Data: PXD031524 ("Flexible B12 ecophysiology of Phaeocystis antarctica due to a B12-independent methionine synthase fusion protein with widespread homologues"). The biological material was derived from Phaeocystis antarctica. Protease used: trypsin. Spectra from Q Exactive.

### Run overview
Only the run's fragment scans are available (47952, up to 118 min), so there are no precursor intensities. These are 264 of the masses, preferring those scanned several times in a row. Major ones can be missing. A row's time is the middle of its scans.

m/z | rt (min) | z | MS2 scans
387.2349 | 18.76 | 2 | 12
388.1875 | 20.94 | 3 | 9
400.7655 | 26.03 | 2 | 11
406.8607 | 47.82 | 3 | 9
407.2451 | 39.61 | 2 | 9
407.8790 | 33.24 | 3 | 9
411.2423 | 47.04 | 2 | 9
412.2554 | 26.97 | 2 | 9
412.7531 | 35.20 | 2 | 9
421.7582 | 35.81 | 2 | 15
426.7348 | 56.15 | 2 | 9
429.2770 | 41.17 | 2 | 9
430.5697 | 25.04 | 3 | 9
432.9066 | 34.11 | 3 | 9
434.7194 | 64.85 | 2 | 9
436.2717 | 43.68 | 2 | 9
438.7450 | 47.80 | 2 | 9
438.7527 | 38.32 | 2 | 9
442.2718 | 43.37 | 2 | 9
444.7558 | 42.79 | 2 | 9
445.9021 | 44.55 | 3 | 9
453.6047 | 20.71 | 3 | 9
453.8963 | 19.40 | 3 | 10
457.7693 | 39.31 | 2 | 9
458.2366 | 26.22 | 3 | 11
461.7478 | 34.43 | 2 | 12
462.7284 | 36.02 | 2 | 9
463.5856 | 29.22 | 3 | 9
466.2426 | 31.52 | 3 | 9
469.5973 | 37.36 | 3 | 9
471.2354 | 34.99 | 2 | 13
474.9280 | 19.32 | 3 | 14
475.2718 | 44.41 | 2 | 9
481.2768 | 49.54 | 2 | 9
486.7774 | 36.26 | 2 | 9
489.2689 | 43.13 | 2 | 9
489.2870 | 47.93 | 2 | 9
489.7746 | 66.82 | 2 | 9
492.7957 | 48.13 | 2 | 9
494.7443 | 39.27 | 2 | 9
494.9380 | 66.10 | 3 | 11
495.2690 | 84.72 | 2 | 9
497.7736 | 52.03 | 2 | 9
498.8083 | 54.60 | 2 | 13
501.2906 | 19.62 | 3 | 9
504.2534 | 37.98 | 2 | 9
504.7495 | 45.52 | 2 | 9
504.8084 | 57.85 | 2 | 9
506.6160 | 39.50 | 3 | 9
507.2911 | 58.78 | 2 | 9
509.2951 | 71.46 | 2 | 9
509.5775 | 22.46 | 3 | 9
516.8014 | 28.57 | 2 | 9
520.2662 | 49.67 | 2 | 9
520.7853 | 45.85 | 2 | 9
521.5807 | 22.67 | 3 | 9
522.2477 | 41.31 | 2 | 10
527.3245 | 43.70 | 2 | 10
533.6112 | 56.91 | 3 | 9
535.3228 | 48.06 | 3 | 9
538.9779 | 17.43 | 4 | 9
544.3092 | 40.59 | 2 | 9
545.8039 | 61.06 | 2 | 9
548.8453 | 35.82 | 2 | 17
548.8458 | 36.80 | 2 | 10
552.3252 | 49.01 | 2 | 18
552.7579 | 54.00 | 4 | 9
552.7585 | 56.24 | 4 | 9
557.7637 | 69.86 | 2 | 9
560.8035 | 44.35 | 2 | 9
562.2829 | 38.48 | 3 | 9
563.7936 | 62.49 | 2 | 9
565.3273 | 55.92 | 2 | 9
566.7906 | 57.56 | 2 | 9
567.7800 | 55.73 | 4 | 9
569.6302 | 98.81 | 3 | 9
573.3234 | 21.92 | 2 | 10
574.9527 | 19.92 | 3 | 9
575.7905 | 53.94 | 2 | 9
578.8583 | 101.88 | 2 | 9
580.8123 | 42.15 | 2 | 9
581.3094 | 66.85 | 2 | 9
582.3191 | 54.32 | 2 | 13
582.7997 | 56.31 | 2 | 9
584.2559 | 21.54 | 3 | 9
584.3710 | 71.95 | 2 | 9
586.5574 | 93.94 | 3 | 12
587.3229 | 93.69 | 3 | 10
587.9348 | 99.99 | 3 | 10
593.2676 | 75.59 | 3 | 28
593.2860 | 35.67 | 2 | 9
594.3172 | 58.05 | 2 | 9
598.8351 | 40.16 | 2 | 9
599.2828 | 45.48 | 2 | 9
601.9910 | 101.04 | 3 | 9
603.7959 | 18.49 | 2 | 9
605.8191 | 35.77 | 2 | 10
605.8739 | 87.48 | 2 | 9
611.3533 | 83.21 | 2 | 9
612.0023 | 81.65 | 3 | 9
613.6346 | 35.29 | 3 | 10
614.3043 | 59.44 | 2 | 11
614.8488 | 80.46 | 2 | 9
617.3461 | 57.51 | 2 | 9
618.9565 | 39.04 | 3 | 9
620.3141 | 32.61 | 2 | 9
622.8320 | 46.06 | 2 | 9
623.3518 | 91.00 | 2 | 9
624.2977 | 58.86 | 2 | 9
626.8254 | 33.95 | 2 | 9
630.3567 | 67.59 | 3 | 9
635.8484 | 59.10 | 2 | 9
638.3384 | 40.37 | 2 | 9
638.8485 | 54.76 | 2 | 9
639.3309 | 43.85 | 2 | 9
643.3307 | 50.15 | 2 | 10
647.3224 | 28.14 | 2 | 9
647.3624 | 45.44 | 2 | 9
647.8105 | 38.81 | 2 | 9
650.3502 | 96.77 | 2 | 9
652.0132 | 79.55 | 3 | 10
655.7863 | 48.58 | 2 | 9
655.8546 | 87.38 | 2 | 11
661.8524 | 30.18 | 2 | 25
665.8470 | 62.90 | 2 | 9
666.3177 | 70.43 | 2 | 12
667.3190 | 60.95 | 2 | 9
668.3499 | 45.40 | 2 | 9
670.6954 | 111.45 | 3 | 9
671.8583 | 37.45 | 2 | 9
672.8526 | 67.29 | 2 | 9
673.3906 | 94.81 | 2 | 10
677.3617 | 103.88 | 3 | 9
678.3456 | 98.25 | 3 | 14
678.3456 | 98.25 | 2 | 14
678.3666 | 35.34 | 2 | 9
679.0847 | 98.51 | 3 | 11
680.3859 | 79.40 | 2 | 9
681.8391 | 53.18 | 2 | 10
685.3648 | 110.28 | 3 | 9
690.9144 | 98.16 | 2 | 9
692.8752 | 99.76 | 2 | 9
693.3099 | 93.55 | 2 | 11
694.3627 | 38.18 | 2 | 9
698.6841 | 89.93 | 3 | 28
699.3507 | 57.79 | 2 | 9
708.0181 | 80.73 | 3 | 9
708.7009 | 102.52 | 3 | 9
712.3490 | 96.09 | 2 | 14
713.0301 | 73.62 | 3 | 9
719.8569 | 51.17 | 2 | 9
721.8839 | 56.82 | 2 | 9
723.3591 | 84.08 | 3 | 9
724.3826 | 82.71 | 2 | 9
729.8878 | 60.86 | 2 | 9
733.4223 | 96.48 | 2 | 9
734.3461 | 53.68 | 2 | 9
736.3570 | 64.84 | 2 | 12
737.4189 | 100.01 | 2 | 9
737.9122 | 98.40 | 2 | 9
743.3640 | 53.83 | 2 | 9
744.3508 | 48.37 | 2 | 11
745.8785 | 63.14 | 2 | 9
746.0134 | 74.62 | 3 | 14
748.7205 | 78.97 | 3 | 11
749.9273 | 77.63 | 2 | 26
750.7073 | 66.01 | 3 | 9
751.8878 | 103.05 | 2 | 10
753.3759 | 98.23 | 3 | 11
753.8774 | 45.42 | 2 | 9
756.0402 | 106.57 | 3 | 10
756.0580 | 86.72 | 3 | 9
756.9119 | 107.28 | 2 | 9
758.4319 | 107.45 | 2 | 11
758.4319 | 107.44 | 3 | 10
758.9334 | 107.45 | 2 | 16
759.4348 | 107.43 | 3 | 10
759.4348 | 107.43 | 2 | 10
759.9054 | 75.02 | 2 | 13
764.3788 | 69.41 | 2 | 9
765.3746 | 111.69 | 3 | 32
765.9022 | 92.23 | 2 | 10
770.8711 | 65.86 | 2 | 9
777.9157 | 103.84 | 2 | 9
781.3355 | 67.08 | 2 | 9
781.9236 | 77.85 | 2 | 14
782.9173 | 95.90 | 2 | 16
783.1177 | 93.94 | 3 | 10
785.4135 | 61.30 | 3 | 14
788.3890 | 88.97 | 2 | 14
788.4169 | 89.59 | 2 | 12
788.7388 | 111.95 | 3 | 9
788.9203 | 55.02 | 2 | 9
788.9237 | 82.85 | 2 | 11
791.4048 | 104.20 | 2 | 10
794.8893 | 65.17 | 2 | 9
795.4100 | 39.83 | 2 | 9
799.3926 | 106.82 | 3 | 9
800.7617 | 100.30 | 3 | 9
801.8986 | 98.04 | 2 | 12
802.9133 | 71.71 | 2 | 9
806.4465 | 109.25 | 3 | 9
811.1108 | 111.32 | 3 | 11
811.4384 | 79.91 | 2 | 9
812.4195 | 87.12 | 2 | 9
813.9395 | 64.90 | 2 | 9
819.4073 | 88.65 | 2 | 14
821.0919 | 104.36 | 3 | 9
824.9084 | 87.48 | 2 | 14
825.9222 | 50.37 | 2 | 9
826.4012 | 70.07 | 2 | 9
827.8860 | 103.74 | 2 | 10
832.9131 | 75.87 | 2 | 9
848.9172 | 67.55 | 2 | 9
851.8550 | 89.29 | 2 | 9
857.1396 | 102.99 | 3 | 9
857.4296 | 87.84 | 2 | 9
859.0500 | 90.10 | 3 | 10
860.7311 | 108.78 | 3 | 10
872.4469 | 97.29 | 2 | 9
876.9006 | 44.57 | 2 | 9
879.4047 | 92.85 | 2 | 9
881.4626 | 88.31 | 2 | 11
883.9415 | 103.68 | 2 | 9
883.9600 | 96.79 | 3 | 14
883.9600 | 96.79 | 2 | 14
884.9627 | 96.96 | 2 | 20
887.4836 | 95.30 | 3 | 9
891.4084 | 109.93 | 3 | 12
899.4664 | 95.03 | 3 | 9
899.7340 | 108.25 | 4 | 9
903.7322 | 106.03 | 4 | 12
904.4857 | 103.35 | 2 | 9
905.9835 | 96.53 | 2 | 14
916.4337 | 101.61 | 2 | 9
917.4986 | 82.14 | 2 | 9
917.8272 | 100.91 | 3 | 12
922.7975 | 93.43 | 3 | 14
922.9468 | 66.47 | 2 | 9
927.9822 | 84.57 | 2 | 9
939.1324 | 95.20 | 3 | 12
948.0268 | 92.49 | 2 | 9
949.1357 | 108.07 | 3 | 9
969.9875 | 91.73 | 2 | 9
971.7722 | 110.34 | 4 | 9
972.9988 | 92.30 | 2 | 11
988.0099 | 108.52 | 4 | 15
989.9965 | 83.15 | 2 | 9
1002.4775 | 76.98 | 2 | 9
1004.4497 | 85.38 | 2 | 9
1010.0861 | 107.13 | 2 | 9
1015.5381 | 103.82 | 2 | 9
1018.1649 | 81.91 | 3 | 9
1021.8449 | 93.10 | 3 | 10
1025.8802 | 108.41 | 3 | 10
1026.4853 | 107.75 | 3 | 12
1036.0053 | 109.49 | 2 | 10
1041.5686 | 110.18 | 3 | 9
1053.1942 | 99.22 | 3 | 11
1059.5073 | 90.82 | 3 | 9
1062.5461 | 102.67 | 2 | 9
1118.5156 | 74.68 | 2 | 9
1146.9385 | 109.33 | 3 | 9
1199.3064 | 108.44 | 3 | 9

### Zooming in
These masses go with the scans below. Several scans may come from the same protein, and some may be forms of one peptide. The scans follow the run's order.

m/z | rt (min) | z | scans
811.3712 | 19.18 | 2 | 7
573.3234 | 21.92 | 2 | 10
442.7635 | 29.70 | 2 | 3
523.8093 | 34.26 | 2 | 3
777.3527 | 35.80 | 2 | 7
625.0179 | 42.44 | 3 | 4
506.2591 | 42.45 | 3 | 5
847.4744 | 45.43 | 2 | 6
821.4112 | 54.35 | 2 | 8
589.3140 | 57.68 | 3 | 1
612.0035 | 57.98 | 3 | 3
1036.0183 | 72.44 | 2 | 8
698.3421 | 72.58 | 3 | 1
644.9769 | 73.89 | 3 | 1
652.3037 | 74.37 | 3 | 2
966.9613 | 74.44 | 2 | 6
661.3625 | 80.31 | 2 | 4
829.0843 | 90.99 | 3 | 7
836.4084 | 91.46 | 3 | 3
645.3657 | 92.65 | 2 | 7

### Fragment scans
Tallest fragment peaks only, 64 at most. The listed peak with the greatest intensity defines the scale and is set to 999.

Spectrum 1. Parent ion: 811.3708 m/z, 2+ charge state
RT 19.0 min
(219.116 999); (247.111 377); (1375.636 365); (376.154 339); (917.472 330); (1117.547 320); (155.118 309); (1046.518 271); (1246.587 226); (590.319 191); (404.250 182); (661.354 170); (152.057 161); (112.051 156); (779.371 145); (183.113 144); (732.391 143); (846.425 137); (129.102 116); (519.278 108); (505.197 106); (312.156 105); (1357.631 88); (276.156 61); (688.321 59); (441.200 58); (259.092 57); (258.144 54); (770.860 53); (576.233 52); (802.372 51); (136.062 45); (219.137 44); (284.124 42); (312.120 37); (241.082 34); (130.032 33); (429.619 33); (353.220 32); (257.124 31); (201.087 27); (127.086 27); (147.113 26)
Candidate: M(+15.99)VEEAEANAAADKEK
Certainty: 0.99
Close rivals: none in contention
Source protein: Chaperone protein DnaK (dnaK, G9FI63)
Ion assignments:
  129.102 y1-18
  147.113 y1
  183.113 b2-64
  201.087 int EA
  219.116 a2
  241.082 int EE-18
  247.111 b2
  257.124 int ANA
  258.144 y2-18
  259.092 int EE
  276.156 y2
  312.156 b3-64
  376.154 b3
  404.250 y3
  441.200 b4-64
  505.197 b4
  519.278 y4
  576.233 b5
  590.319 y5
  661.354 y6
  688.321 y13^2
  732.391 y7
  779.371 parent-64^2
  802.372 parent-18^2
  846.425 y8
  917.472 y9
  1046.518 y10
  1117.547 y11
  1246.587 y12
  1357.631 y13-18
  1375.636 y13

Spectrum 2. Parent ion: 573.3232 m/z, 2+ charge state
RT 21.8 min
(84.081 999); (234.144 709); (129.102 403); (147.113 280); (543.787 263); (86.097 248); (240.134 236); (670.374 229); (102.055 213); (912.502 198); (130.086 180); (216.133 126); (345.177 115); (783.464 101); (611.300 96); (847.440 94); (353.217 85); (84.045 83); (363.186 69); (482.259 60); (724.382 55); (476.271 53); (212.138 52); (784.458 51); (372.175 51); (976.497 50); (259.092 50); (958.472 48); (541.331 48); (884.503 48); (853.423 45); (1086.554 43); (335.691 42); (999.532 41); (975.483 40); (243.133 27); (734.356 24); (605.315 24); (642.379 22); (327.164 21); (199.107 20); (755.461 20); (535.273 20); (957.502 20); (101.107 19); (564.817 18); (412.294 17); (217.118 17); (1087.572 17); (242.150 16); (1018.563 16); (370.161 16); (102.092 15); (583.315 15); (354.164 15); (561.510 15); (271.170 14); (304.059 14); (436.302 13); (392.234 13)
Candidate: K(+42.05)QLEELESK
Certainty: 0.90
Close rivals: none in contention
Source protein: Chaperone protein DnaK (dnaK, G9FI63)
Ion assignments:
  84.045 imm. E-18
  84.081 imm. K-17
  86.097 imm. L/I
  101.107 imm. K
  102.055 imm. E
  129.102 y1-18
  130.086 y1-17
  147.113 y1
  216.133 y2-18
  217.118 y2-17
  234.144 y2
  242.150 int QL
  243.133 int LE
  259.092 int EE
  271.170 b4^2
  335.691 b5^2
  345.177 y3-18
  354.164 int LEE-18
  363.186 y3
  372.175 int LEE
  392.234 b6^2
  412.294 b3
  476.271 y4
  541.331 b4
  564.817 parent-17^2
  605.315 y5
  642.379 a5
  670.374 b5
  734.356 y6
  755.461 a6
  783.464 b6
  847.440 y7
  884.503 a7
  912.502 b7
  958.472 y8-17
  975.483 y8
  999.532 b8

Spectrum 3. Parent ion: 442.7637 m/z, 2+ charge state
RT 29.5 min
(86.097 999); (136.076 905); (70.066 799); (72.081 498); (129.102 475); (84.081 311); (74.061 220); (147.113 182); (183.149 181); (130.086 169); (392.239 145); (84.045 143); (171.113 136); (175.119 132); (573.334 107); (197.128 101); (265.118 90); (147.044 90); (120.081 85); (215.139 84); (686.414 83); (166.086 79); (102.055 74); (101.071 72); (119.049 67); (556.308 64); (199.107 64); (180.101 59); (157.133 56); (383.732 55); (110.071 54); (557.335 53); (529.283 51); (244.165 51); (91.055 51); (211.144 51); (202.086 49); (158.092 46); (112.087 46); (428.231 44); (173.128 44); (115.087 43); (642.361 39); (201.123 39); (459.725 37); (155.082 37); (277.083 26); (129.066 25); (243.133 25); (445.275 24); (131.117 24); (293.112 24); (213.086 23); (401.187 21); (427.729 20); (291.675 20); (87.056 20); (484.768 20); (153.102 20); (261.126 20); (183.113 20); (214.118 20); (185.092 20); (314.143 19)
Candidate: TPIQNALK
Certainty: 0.99
Close rivals: none in contention
Source protein: Chaperone protein DnaK (dnaK, G9FI63)
Ion assignments:
  70.066 imm. P
  74.061 a1
  84.045 imm. Q-17
  84.081 imm. K-17
  86.097 imm. L/I
  87.056 imm. N
  101.071 imm. Q
  129.102 y1-18
  130.086 y1-17
  147.113 y1
  171.113 a2
  199.107 b2
  314.143 int QNA
  392.239 y7^2
  445.275 y4
  556.308 y5-17
  573.334 y5
  686.414 y6

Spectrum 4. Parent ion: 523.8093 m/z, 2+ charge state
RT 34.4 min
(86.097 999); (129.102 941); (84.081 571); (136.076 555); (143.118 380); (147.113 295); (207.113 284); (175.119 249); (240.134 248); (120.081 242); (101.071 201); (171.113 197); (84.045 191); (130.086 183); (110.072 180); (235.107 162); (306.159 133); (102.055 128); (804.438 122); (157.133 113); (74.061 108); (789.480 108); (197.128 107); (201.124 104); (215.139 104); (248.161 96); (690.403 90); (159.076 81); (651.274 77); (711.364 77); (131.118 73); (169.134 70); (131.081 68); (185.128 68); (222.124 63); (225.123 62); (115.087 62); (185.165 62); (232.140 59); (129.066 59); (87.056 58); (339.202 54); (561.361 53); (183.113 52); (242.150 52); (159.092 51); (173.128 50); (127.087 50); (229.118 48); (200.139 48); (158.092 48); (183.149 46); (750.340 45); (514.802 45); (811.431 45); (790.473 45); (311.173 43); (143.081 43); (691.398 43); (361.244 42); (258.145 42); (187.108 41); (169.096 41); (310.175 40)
Candidate: EKVESLLTK
Certainty: 0.99
Close rivals: none in contention
Source protein: Chaperone protein DnaK (dnaK, G9FI63)
Ion assignments:
  74.061 imm. T
  84.045 imm. E-18
  84.081 imm. K-17
  86.097 imm. L/I
  102.055 a1
  129.102 y1-18
  130.086 y1-17
  147.113 y1
  240.134 b2-18
  248.161 y2
  258.145 b2
  339.202 b3-18
  361.244 y3
  514.802 parent-18^2
  561.361 y5
  690.403 y6

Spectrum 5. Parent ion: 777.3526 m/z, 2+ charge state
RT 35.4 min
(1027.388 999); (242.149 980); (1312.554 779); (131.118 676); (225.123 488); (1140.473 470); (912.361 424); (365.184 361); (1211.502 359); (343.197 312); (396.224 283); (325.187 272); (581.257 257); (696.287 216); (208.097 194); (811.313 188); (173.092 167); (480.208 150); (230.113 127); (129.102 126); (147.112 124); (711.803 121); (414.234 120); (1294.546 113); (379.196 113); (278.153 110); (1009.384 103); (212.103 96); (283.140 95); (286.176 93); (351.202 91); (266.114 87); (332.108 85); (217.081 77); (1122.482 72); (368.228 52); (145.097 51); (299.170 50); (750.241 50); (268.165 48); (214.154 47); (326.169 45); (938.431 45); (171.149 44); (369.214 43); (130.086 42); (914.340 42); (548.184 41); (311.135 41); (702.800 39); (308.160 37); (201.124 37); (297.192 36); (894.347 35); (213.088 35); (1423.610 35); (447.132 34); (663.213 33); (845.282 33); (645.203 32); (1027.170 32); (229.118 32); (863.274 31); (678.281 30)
Candidate: LQTAIDTDDTDSMK
Certainty: 0.99
Close rivals: none in contention
Source protein: Chaperone protein DnaK (dnaK, G9FI63)
Ion assignments:
  129.102 y1-18
  130.086 y1-17
  145.097 int TA-28
  147.112 y1
  173.092 int TA
  201.124 int ID-28
  212.103 int QT-18
  214.154 a2
  217.081 int DT
  225.123 b2-17
  229.118 int ID
  230.113 int QT
  242.149 b2
  268.165 int TAI-18
  278.153 y2
  286.176 int TAI
  325.187 b3-18
  326.169 b3-17
  332.108 int DTD
  343.197 b3
  365.184 y3
  396.224 b4-18
  414.234 b4
  447.132 int DTDD
  480.208 y4
  581.257 y5
  678.281 y6-18
  696.287 y6
  711.803 y13-18^2
  811.313 y7
  894.347 y8-18
  912.361 y8
  1009.384 y9-18
  1027.388 y9
  1140.473 y10
  1211.502 y11
  1294.546 y12-18
  1312.554 y12

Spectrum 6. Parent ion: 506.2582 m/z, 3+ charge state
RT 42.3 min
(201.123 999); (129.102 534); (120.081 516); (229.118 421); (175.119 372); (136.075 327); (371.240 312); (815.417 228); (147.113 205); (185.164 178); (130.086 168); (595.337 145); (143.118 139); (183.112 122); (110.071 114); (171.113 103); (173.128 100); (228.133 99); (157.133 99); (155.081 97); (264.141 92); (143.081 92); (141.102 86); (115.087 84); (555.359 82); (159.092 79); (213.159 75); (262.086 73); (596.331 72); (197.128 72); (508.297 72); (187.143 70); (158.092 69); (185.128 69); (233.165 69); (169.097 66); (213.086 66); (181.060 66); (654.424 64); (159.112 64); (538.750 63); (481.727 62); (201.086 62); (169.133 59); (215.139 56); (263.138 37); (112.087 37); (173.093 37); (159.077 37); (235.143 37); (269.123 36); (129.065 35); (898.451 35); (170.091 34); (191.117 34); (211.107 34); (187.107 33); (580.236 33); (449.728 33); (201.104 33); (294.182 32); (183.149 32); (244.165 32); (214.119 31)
Candidate: DLVLNM(+15.99)GYSHPVR
Certainty: 0.99
Close rivals: none in contention
Source protein: Ribosomal protein L6 (rpl6, G9FI75)
Ion assignments:
  110.071 imm. H
  112.087 imm. R-17
  136.075 imm. Y
  158.092 y1-17
  169.133 int PV-28
  175.119 y1
  185.164 int LV-28
  197.128 int PV
  201.123 a2
  211.107 b2-18
  213.159 int LV
  228.133 int LN
  229.118 b2
  262.086 int NM(+15.99)
  371.240 y3
  449.728 y8-64^2
  481.727 y8^2
  508.297 y4
  538.750 y9^2
  815.417 y7
  898.451 y8-64

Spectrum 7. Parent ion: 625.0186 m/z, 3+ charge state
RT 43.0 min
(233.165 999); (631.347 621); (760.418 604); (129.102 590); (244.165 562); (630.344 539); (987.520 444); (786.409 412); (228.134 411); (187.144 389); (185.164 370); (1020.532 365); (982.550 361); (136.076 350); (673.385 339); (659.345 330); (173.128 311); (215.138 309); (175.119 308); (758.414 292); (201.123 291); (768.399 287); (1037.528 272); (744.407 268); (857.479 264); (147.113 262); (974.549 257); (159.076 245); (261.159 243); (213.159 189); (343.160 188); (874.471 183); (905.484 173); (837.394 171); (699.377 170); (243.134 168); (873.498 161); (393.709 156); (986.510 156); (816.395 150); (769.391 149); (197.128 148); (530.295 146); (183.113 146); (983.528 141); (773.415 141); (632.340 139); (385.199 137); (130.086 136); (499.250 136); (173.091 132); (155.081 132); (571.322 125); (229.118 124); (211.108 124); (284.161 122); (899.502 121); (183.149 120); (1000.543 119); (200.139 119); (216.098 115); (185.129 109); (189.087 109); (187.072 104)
Candidate: ATNK(+28.03)QQSITISGASTLPK
Certainty: 0.80
Close rivals: another sequence or form, probability 0.20
Source protein: Chaperone protein DnaK (dnaK, G9FI63), if the peptide is right
Ion assignments:
  129.102 y1-18
  130.086 y1-17
  147.113 y1
  155.081 b2-18
  173.091 b2
  216.098 int SGA
  244.165 y2
  385.199 b7-17^2
  393.709 b7^2
  571.322 b5
  673.385 y7
  699.377 b6
  758.414 a7
  760.418 y8
  768.399 b7-18
  786.409 b7
  873.498 y9
  974.549 y10
  1000.543 b9

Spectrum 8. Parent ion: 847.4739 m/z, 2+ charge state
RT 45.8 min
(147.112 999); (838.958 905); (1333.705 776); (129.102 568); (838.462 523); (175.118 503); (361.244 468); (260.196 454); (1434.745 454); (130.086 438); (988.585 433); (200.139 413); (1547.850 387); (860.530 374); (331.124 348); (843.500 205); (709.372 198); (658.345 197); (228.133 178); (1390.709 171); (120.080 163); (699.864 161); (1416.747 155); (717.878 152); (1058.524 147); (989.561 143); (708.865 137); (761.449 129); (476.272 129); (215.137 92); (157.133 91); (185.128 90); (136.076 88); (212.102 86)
Candidate: QVSYK(+42.05)VIQTEDTIK
Certainty: 0.55
Close rivals: another sequence or form, probability 0.45
Source protein: Chaperone protein DnaK (dnaK, G9FI63), if the peptide is right
Ion assignments:
  129.102 y1-18
  130.086 y1-17
  136.076 imm. Y
  147.112 y1
  200.139 a2
  215.137 int TI
  228.133 b2
  260.196 y2
  361.244 y3
  476.272 y4
  658.345 b11-18^2
  708.865 b12-18^2
  709.372 b12-17^2
  717.878 b12^2
  838.462 parent-18^2
  838.958 parent-17^2
  843.500 b7-17
  860.530 b7
  988.585 b8
  1333.705 b11
  1416.747 b12-18
  1434.745 b12
  1547.850 b13

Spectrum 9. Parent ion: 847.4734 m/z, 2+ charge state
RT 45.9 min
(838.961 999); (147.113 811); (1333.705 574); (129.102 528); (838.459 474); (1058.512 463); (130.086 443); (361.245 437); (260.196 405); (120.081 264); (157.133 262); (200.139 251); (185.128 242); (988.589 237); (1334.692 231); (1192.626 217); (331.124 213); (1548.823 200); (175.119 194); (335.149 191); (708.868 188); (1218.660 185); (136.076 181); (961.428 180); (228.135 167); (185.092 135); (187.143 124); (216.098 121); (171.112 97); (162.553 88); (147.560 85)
Candidate: QVSYK(+42.05)VIQTEDTIK
Certainty: 0.35
Close rivals: another sequence or form, probability 0.65
Source protein: Chaperone protein DnaK (dnaK, G9FI63), if the peptide is right
Ion assignments:
  129.102 y1-18
  130.086 y1-17
  136.076 imm. Y
  147.113 y1
  200.139 a2
  228.135 b2
  260.196 y2
  361.245 y3
  708.868 b12-18^2
  838.459 parent-18^2
  838.961 parent-17^2
  988.589 b8
  1218.660 b10
  1333.705 b11

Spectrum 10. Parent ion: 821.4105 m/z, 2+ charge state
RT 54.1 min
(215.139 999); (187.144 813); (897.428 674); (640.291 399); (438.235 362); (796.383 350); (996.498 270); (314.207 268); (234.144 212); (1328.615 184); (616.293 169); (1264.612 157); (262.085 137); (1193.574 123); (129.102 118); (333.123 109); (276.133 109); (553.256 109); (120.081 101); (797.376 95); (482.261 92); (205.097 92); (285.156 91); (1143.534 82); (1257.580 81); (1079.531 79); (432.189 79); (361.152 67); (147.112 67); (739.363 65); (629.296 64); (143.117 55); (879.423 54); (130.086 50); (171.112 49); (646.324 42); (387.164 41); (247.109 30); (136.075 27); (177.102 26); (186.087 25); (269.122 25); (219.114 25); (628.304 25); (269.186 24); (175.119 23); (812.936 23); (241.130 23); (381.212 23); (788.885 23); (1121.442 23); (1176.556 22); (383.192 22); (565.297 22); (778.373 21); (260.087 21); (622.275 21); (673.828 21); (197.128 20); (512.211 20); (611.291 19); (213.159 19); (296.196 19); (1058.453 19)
Candidate: TLVANM(+15.99)VTGVSDGFSK
Certainty: 0.99
Close rivals: none in contention
Source protein: Ribosomal protein L6 (rpl6, G9FI75)
Ion assignments:
  120.081 imm. F
  129.102 y1-18
  130.086 y1-17
  143.117 int VA-28
  147.112 y1
  171.112 int VA
  177.102 int GF-28
  186.087 int AN
  187.144 a2
  197.128 b2-18
  205.097 int GF
  213.159 int LV
  215.139 b2
  219.114 int M(+15.99)V-28
  234.144 y2
  247.109 int M(+15.99)V
  260.087 int SDG
  262.085 int NM(+15.99)
  285.156 int VAN
  296.196 b3-18
  314.207 b3
  333.123 int ANM(+15.99)
  361.152 int NM(+15.99)V
  381.212 y3
  432.189 int VANM(+15.99)
  438.235 y4
  482.261 b5-17
  553.256 y5
  629.296 y12^2
  640.291 y6
  646.324 b6
  739.363 y7
  778.373 y8-18
  796.383 y8
  879.423 y9-18
  897.428 y9
  996.498 y10
  1079.531 y11-64
  1143.534 y11
  1193.574 y12-64
  1257.580 y12
  1264.612 y13-64
  1328.615 y13

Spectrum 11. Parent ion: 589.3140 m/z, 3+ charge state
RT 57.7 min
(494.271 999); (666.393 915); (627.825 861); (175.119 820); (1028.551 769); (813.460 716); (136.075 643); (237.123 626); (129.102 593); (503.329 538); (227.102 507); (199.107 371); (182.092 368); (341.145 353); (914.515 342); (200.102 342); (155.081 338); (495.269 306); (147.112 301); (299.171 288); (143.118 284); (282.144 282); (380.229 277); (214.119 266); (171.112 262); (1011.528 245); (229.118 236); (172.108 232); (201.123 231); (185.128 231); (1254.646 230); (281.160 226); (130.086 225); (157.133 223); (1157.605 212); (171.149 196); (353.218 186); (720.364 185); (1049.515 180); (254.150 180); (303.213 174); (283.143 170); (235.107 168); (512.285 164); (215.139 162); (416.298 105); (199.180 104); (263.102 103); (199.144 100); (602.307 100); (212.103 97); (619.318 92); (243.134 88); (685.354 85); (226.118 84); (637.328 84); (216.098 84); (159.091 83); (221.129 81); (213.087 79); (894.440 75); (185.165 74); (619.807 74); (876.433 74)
Candidate: QAVVNPENTFYSIKR
Certainty: 0.99
Close rivals: none in contention
Source protein: Chaperone protein DnaK (dnaK, G9FI63)
Ion assignments:
  136.075 imm. Y
  143.118 int AV-28
  171.112 int AV
  171.149 int VV-28
  172.108 a2
  175.119 y1
  182.092 b2-18
  199.107 int PE-28
  199.144 int VV
  200.102 b2
  201.123 int SI
  212.103 int NP
  214.119 int VN
  216.098 int NT
  227.102 int PE
  281.160 b3-18
  282.144 b3-17
  299.171 b3
  303.213 y2
  341.145 int NPE
  380.229 b4-18
  416.298 y3
  494.271 b5-18
  503.329 y4
  512.285 b5
  619.318 y10-17^2
  627.825 y10^2
  666.393 y5
  720.364 b7-18
  813.460 y6
  914.515 y7
  1011.528 y8-17
  1028.551 y8
  1254.646 y10

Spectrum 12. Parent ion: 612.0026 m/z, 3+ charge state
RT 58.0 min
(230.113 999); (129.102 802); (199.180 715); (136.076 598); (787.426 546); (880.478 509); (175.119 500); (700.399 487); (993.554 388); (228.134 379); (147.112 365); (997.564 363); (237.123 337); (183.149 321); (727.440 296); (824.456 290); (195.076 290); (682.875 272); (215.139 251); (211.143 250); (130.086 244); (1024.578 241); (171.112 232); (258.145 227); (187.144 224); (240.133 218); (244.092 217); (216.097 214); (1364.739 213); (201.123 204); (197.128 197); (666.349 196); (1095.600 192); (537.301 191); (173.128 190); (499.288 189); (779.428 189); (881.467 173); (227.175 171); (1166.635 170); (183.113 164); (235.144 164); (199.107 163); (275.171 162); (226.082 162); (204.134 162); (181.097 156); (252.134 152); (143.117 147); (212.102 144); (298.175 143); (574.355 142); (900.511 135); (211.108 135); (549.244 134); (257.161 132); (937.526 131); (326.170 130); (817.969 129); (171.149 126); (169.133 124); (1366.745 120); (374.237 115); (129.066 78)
Candidate: IINEPTAASLSYGLEKK
Certainty: 0.99
Close rivals: none in contention
Source protein: Chaperone protein DnaK (dnaK, G9FI63)
Ion assignments:
  129.102 y1-18
  130.086 y1-17
  136.076 imm. Y
  147.112 y1
  199.180 a2
  212.102 int AAS-18
  227.175 b2
  230.113 int AAS
  574.355 y5
  682.875 y13^2
  824.456 y7
  937.526 y8
  1024.578 y9
  1095.600 y10
  1166.635 y11
  1364.739 y13
Likely interfering peptide: LNPLSPEVISR [z=2] - y1 175.119, b2 228.134, y6 700.399, y7 787.426, y8 900.511, y9 997.564

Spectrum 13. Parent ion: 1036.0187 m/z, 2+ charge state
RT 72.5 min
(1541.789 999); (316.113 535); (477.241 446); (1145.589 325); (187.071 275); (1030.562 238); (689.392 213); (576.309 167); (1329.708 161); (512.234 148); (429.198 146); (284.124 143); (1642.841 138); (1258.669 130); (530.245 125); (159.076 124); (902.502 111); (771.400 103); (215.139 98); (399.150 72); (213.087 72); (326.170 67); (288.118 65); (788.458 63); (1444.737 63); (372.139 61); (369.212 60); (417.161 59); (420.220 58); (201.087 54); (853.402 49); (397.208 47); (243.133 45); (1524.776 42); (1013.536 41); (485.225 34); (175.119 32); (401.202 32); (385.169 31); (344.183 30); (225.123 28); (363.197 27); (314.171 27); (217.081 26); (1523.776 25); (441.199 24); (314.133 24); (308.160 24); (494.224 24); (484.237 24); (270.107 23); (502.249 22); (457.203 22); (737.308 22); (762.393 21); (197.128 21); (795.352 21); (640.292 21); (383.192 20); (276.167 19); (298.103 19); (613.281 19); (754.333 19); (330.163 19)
Candidate: DAELTPDAIDQNVLVGGSTR
Certainty: 0.99
Close rivals: none in contention
Source protein: Chaperone protein DnaK (dnaK, G9FI63)
Ion assignments:
  159.076 a2
  175.119 y1
  187.071 b2
  197.128 int LT-18
  201.087 int AE
  213.087 int PD
  215.139 int LT
  225.123 int EL-18
  243.133 int EL
  276.167 y2
  284.124 int PDA
  288.118 a3
  298.103 b3-18
  314.133 int TPD
  314.171 int AEL
  316.113 b3
  326.170 int ELT-18
  344.183 int ELT
  363.197 y3
  385.169 int TPDA
  397.208 int PDAI
  401.202 a4
  420.220 y4
  429.198 b4
  457.203 int DQNV
  477.241 y5
  502.249 a5
  512.234 b5-18
  530.245 b5
  576.309 y6
  640.292 int PDAIDQ
  689.392 y7
  762.393 y15-18^2
  771.400 y15^2
  788.458 y8
  795.352 b8-18
  902.502 y9
  1013.536 y10-17
  1030.562 y10
  1145.589 y11
  1258.669 y12
  1329.708 y13
  1444.737 y14
  1523.776 y15-18
  1524.776 y15-17
  1541.789 y15
  1642.841 y16

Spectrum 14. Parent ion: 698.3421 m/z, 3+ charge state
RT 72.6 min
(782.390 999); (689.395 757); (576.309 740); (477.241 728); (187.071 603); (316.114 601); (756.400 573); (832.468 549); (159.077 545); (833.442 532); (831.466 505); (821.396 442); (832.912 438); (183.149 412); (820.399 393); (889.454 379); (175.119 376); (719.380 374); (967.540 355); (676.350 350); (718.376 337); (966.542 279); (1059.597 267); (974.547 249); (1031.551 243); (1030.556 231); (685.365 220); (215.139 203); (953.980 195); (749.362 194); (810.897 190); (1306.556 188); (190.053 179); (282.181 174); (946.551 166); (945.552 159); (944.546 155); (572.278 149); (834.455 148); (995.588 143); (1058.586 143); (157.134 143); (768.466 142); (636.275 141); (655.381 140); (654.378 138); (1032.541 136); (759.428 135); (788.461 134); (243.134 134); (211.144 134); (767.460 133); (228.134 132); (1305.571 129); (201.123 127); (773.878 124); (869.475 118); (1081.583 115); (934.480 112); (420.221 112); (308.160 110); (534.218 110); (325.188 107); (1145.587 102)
Compared with scan 13, this peptide measures about 21.98 Da heavier. The peaks in common include that scan's y1, y4, y5, y6, y7, y8, y10 and y11. Shifted by that mass, divided by the ion's charge: that scan's y15^2 to 782.390.
Candidate: DAELTPDAIDQNVLVGGSTR + a sodium ion in place of a proton (+21.982 Da) (site open)
Certainty: 0.90
Close rivals: none in contention
Source protein: Chaperone protein DnaK (dnaK, G9FI63)
Ion assignments:
  159.077 a2
  175.119 y1
  187.071 b2
  215.139 int LT
  243.134 int EL
  316.114 b3
  420.221 y4
  477.241 y5
  534.218 int PD(+21.98)AID
  576.309 y6
  689.395 y7
  773.878 y15-17^2
  782.390 y15^2
  788.461 y8
  832.912 y16^2
  889.454 y17^2
  953.980 y18^2
  1030.556 y10
  1031.551 y10 isotope
  1145.587 y11
  1305.571 b12

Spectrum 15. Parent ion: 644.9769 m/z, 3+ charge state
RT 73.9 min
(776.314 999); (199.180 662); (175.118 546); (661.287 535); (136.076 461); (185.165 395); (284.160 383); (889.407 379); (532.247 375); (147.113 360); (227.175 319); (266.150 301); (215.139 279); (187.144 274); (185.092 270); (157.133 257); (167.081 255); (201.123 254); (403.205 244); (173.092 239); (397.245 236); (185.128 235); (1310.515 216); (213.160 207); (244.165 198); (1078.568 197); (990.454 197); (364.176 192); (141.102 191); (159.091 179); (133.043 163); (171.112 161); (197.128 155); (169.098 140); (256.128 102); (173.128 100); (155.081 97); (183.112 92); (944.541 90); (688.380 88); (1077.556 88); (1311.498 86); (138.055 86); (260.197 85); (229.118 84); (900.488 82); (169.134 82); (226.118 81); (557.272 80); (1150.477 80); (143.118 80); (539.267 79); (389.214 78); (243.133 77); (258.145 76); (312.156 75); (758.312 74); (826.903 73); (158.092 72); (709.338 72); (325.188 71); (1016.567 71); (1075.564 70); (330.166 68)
Candidate: ILPSVIC(+57.02)C(+57.02)TLDEENNR
Certainty: 0.99
Close rivals: none in contention
Source protein: Ribosomal protein L6 (rpl6, G9FI75)
Ion assignments:
  133.043 imm. C(cam)
  158.092 y1-17
  175.118 y1
  199.180 a2
  227.175 b2
  266.150 int PSV-18
  284.160 int PSV
  312.156 int TLD-18
  330.166 int TLD
  397.245 int LPSV
  403.205 y3
  532.247 y4
  557.272 int PSVIC(+57.02)
  661.287 y5
  758.312 y6-18
  776.314 y6
  889.407 y7
  990.454 y8
  1150.477 y9
  1310.515 y10

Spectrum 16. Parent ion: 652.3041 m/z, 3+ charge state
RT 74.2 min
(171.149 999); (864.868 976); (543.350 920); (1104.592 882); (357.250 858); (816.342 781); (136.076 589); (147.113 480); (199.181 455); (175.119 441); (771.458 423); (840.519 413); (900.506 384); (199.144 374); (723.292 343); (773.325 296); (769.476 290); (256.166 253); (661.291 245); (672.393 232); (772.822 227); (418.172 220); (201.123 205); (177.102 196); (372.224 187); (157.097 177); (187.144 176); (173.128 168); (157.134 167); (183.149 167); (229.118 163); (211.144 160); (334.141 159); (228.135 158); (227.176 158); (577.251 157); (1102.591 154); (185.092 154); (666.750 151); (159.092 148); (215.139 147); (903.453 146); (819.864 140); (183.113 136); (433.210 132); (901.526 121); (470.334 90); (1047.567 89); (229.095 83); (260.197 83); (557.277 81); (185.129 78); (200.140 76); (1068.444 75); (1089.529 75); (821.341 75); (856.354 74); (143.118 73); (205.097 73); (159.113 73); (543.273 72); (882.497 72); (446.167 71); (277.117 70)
Candidate: ILPSVIC(+57.02)C(+57.02)TLDEENNR and a sodium ion in place of a proton (+21.982 Da), position not fixed by the fragments
Certainty: 0.40
Close rivals: another sequence or form, probability 0.60
Source protein: Ribosomal protein L6 (rpl6, G9FI75), if the peptide is right
Ion assignments:
  175.119 y1
  199.181 a2
  227.176 b2
  557.277 int PSVIC(+57.02)
  661.291 y5
  666.750 y10^2
  723.292 y11^2
  772.822 y12^2
  773.325 y12^2 isotope
  816.342 y13^2
  856.354 y14-17^2
  864.868 y14^2

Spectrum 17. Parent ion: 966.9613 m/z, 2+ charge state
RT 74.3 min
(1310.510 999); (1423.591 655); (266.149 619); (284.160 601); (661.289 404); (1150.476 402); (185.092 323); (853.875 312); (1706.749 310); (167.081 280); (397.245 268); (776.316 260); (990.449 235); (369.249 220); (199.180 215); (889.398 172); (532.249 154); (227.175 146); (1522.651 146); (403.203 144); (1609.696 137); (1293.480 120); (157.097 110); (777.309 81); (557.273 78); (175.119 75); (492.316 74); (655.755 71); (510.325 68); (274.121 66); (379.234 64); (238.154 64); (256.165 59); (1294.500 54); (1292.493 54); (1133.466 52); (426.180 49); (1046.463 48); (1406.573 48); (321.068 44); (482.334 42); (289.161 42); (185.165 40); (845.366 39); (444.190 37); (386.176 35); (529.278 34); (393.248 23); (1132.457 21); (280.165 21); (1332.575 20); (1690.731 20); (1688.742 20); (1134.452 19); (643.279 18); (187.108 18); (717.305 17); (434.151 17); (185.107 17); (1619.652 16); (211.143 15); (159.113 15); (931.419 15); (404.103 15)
Same neutral mass as scan 15, at another charge and at about the same time. Shared peaks include that scan's y3, y4, y5, y6, y7, y8, y9 and y10.
Candidate: ILPSVIC(+57.02)C(+57.02)TLDEENNR
Certainty: 0.99
Close rivals: none in contention
Source protein: Ribosomal protein L6 (rpl6, G9FI75)
Ion assignments:
  157.097 int PS-28
  159.113 int SV-28
  167.081 int PS-18
  175.119 y1
  185.092 int PS
  187.108 int SV
  199.180 a2
  211.143 int LP
  227.175 b2
  266.149 int PSV-18
  274.121 int IC(+57.02)
  284.160 int PSV
  289.161 y2
  321.068 int C(+57.02)C(+57.02)
  386.176 y3-17
  393.248 b4-18
  397.245 int LPSV
  403.203 y3
  434.151 int IC(+57.02)C(+57.02)
  482.334 a5
  492.316 b5-18
  510.325 b5
  532.249 y4
  557.273 int PSVIC(+57.02)
  643.279 y5-18
  655.755 y10^2
  661.289 y5
  717.305 int PSVIC(+57.02)C(+57.02)
  776.316 y6
  845.366 y14-17^2
  853.875 y14^2
  889.398 y7
  990.449 y8
  1132.457 y9-18
  1150.476 y9
  1292.493 y10-18
  1293.480 y10-17
  1310.510 y10
  1406.573 y11-17
  1423.591 y11
  1522.651 y12
  1609.696 y13
  1688.742 y14-18
  1706.749 y14

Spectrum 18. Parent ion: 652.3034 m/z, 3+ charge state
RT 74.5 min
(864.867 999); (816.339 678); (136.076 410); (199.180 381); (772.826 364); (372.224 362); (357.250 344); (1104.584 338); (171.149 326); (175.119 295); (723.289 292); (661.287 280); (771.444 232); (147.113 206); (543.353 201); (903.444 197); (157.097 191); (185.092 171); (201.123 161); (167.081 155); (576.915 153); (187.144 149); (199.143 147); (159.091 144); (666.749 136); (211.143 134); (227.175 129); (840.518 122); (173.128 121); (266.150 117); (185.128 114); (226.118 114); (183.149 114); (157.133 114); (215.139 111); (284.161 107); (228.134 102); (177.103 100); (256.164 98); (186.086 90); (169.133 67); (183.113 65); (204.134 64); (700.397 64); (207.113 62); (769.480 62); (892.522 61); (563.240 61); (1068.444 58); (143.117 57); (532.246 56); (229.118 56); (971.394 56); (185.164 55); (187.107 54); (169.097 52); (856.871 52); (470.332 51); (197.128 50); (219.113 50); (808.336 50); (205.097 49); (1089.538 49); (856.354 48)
Compared with scan 15, the neutral mass is about 21.98 Da heavier. Shared peaks include that scan's b2, y1, y4 and y5.
Candidate: ILPSVIC(+57.02)C(+57.02)TLDEENNR + a sodium ion in place of a proton (+21.982 Da) (site open)
Certainty: 0.90
Close rivals: none in contention
Source protein: Ribosomal protein L6 (rpl6, G9FI75)
Ion assignments:
  175.119 y1
  199.180 a2
  227.175 b2
  266.150 int PSV-18
  284.161 int PSV
  532.246 y4
  576.915 y14^3
  661.287 y5
  666.749 y10^2
  723.289 y11^2
  772.826 y12^2
  816.339 y13^2
  856.354 y14-17^2
  864.867 y14^2

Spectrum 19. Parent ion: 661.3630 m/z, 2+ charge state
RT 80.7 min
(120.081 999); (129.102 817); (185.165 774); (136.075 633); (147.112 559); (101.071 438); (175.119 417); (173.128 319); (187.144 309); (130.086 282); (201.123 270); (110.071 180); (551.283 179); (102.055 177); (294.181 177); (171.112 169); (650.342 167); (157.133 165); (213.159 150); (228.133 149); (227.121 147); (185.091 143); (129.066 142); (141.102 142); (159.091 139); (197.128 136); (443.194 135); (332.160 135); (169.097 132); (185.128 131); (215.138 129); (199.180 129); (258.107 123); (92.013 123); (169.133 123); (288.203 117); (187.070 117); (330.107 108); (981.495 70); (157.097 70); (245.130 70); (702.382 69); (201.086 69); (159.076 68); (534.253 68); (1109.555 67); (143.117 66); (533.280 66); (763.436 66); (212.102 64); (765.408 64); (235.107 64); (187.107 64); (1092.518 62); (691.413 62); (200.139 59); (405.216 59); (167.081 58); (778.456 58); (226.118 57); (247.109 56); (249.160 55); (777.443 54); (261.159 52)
Candidate: IVQW(+31.99)LVQEFK
Certainty: 0.90
Close rivals: none in contention
Source protein: Chaperone protein DnaK (dnaK, G9FI63)
Ion assignments:
  101.071 imm. Q
  102.055 imm. E
  120.081 imm. F
  129.102 y1-18
  130.086 y1-17
  147.112 y1
  159.091 imm. W
  185.165 a2
  213.159 b2
  294.181 y2
  405.216 y3-18
  533.280 y4-18
  534.253 y4-17
  551.283 y4
  650.342 y5
  763.436 y6
  981.495 y7
  1092.518 y8-17
  1109.555 y8

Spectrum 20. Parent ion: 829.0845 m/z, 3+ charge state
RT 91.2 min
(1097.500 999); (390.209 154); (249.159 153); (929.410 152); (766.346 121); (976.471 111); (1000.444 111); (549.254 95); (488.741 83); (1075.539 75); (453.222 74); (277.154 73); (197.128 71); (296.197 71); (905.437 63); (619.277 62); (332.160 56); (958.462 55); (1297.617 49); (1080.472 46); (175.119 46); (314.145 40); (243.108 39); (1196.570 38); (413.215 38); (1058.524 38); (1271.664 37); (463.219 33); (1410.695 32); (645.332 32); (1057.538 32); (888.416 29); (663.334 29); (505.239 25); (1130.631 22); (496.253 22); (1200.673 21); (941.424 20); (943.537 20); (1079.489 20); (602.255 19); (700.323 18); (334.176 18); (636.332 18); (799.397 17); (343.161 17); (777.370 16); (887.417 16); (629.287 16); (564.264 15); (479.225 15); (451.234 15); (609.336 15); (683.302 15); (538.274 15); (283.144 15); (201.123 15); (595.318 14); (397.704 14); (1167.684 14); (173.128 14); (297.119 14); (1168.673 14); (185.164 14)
Candidate: YLGETVNQAVITVPAYFNDSQR
Certainty: 0.99
Close rivals: none in contention
Source protein: Chaperone protein DnaK (dnaK, G9FI63)
Ion assignments:
  173.128 int TV-28
  175.119 y1
  197.128 int VP
  201.123 int TV
  243.108 int NQ
  249.159 a2
  277.154 b2
  314.145 int NQA
  332.160 int PAY
  334.176 b3
  390.209 y3
  413.215 int VNQA
  463.219 b4
  479.225 int PAYF
  505.239 y4
  549.254 y9^2
  564.264 b5
  602.255 y5-17
  619.277 y5
  663.334 b6
  766.346 y6
  777.370 b7
  887.417 b8-18
  888.416 b8-17
  905.437 b8
  929.410 y7
  958.462 b9-18
  976.471 b9
  1000.444 y8
  1057.538 b10-18
  1058.524 b10-17
  1075.539 b10
  1079.489 y9-18
  1080.472 y9-17
  1097.500 y9
  1196.570 y10
  1271.664 b12-18
  1297.617 y11
  1410.695 y12

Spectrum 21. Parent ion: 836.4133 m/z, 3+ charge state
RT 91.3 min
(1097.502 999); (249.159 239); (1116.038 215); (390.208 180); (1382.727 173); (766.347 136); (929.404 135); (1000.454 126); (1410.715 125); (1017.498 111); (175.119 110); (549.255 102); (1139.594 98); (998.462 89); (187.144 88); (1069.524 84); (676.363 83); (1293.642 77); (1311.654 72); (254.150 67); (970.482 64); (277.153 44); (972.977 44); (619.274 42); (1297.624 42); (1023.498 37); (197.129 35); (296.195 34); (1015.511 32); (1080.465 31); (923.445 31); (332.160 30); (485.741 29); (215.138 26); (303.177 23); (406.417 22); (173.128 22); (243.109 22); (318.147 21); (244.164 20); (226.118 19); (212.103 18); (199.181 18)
Relative to scan 20, this peptide measures about 21.99 Da heavier. The peaks in common include scan 20's y1, y3, y5, y6, y7, y8, y9^2 and y11. Moved by the same mass: scan 20's b9 to 998.462, b10 to 1097.502.
Candidate: YLGETVNQAVITVPAYFNDSQR plus a sodium ion in place of a proton (+21.982 Da), site not determined
Certainty: 0.90
Close rivals: none in contention
Source protein: Chaperone protein DnaK (dnaK, G9FI63)
Ion assignments:
  175.119 y1
  187.144 int IT-28
  197.129 int VP
  215.138 int IT
  243.109 int NQ
  249.159 a2
  277.153 b2
  303.177 y2
  332.160 int PAY
  390.208 y3
  549.255 y9^2
  619.274 y5
  766.347 y6
  929.404 y7
  998.462 b9
  1000.454 y8
  1069.524 a10
  1080.465 y9-17
  1097.502 b10
  1116.038 y20^2
  1293.642 b12-18
  1297.624 y11
  1311.654 b12
  1382.727 a13
  1410.715 b13

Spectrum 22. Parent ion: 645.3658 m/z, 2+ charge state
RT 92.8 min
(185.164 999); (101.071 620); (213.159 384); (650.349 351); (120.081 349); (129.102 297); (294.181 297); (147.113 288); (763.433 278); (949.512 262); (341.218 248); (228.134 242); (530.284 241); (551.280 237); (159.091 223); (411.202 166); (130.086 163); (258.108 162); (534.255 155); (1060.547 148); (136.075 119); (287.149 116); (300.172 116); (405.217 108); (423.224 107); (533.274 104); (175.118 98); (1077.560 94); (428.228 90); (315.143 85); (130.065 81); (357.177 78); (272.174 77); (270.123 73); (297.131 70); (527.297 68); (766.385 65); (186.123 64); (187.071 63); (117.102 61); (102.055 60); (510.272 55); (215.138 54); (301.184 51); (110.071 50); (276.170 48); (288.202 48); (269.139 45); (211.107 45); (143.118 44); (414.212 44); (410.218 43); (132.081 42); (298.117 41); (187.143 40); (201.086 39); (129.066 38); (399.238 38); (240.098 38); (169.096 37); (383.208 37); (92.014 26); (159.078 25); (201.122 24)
Against scan 19, this peptide measures about 31.99 Da lighter. Recurring here: scan 19's b2, y1, y2, y4, y5 and y6. Shifted by that mass: scan 19's y7 to 949.512.
Candidate: IVQWLVQEFK
Certainty: 0.99
Close rivals: none in contention
Source protein: Chaperone protein DnaK (dnaK, G9FI63)
Ion assignments:
  101.071 imm. Q
  102.055 imm. E
  120.081 imm. F
  129.102 y1-18
  130.086 y1-17
  147.113 y1
  159.091 imm. W
  185.164 a2
  213.159 b2
  228.134 int VQ
  240.098 int QE-18
  258.108 int QE
  272.174 int WL-28
  276.170 y2-18
  287.149 int QW-28
  294.181 y2
  300.172 int WL
  315.143 int QW
  341.218 b3
  357.177 int VQE
  399.238 int WLV
  414.212 int VQW
  423.224 y3
  428.228 int QWL
  510.272 b4-17
  527.297 b4
  530.284 y8-18^2
  533.274 y4-18
  534.255 y4-17
  551.280 y4
  650.349 y5
  763.433 y6
  949.512 y7
  1060.547 y8-17

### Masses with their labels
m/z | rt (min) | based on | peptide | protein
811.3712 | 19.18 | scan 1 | M(+15.99)VEEAEANAAADKEK | dnaK
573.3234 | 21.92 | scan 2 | K(+42.05)QLEELESK | dnaK
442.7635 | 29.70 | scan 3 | TPIQNALK | dnaK
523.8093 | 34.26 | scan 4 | EKVESLLTK | dnaK
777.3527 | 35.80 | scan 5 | LQTAIDTDDTDSMK | dnaK
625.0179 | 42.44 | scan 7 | ATNK(+28.03)QQSITISGASTLPK (uncertain) | dnaK, if the peptide is right
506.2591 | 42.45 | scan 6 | DLVLNM(+15.99)GYSHPVR | rpl6
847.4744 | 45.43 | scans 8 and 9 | QVSYK(+42.05)VIQTEDTIK (uncertain) | dnaK, if the peptide is right
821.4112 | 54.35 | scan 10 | TLVANM(+15.99)VTGVSDGFSK | rpl6
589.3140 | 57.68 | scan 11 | QAVVNPENTFYSIKR | dnaK
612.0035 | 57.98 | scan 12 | IINEPTAASLSYGLEKK | dnaK
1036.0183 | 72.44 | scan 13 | DAELTPDAIDQNVLVGGSTR | dnaK
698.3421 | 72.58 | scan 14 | DAELTPDAIDQNVLVGGSTR with a sodium ion in place of a proton (+21.982 Da) (unlocalised) | dnaK
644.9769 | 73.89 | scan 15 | ILPSVIC(+57.02)C(+57.02)TLDEENNR | rpl6
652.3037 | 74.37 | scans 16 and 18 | ILPSVIC(+57.02)C(+57.02)TLDEENNR and a sodium ion in place of a proton (+21.982 Da), position not fixed by the fragments | rpl6
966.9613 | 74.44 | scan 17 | ILPSVIC(+57.02)C(+57.02)TLDEENNR | rpl6
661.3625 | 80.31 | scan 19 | IVQW(+31.99)LVQEFK | dnaK
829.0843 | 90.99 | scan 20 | YLGETVNQAVITVPAYFNDSQR | dnaK
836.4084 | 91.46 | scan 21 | YLGETVNQAVITVPAYFNDSQR with a sodium ion in place of a proton (+21.982 Da) (unlocalised) | dnaK
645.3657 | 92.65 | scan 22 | IVQWLVQEFK | dnaK

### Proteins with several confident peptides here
- Scans 1, 2, 3, 4, 5, 11, 12, 13, 14, 19, 20, 21 and 22: 10 peptides of Chaperone protein DnaK (dnaK, G9FI63). These scans cover residues 57-71, 129-150, 167-183, 230-239, 312-339, 509-523, 542-550 and 557-579 of its 621 residues. Scans 7, 8 and 9 may belong here too.
- Scans 6, 10, 15, 17 and 18: 3 peptides of Ribosomal protein L6 (rpl6, G9FI75). These scans cover residues 36-51, 72-87 and 104-116 of its 180 residues. Scan 16 may belong here too.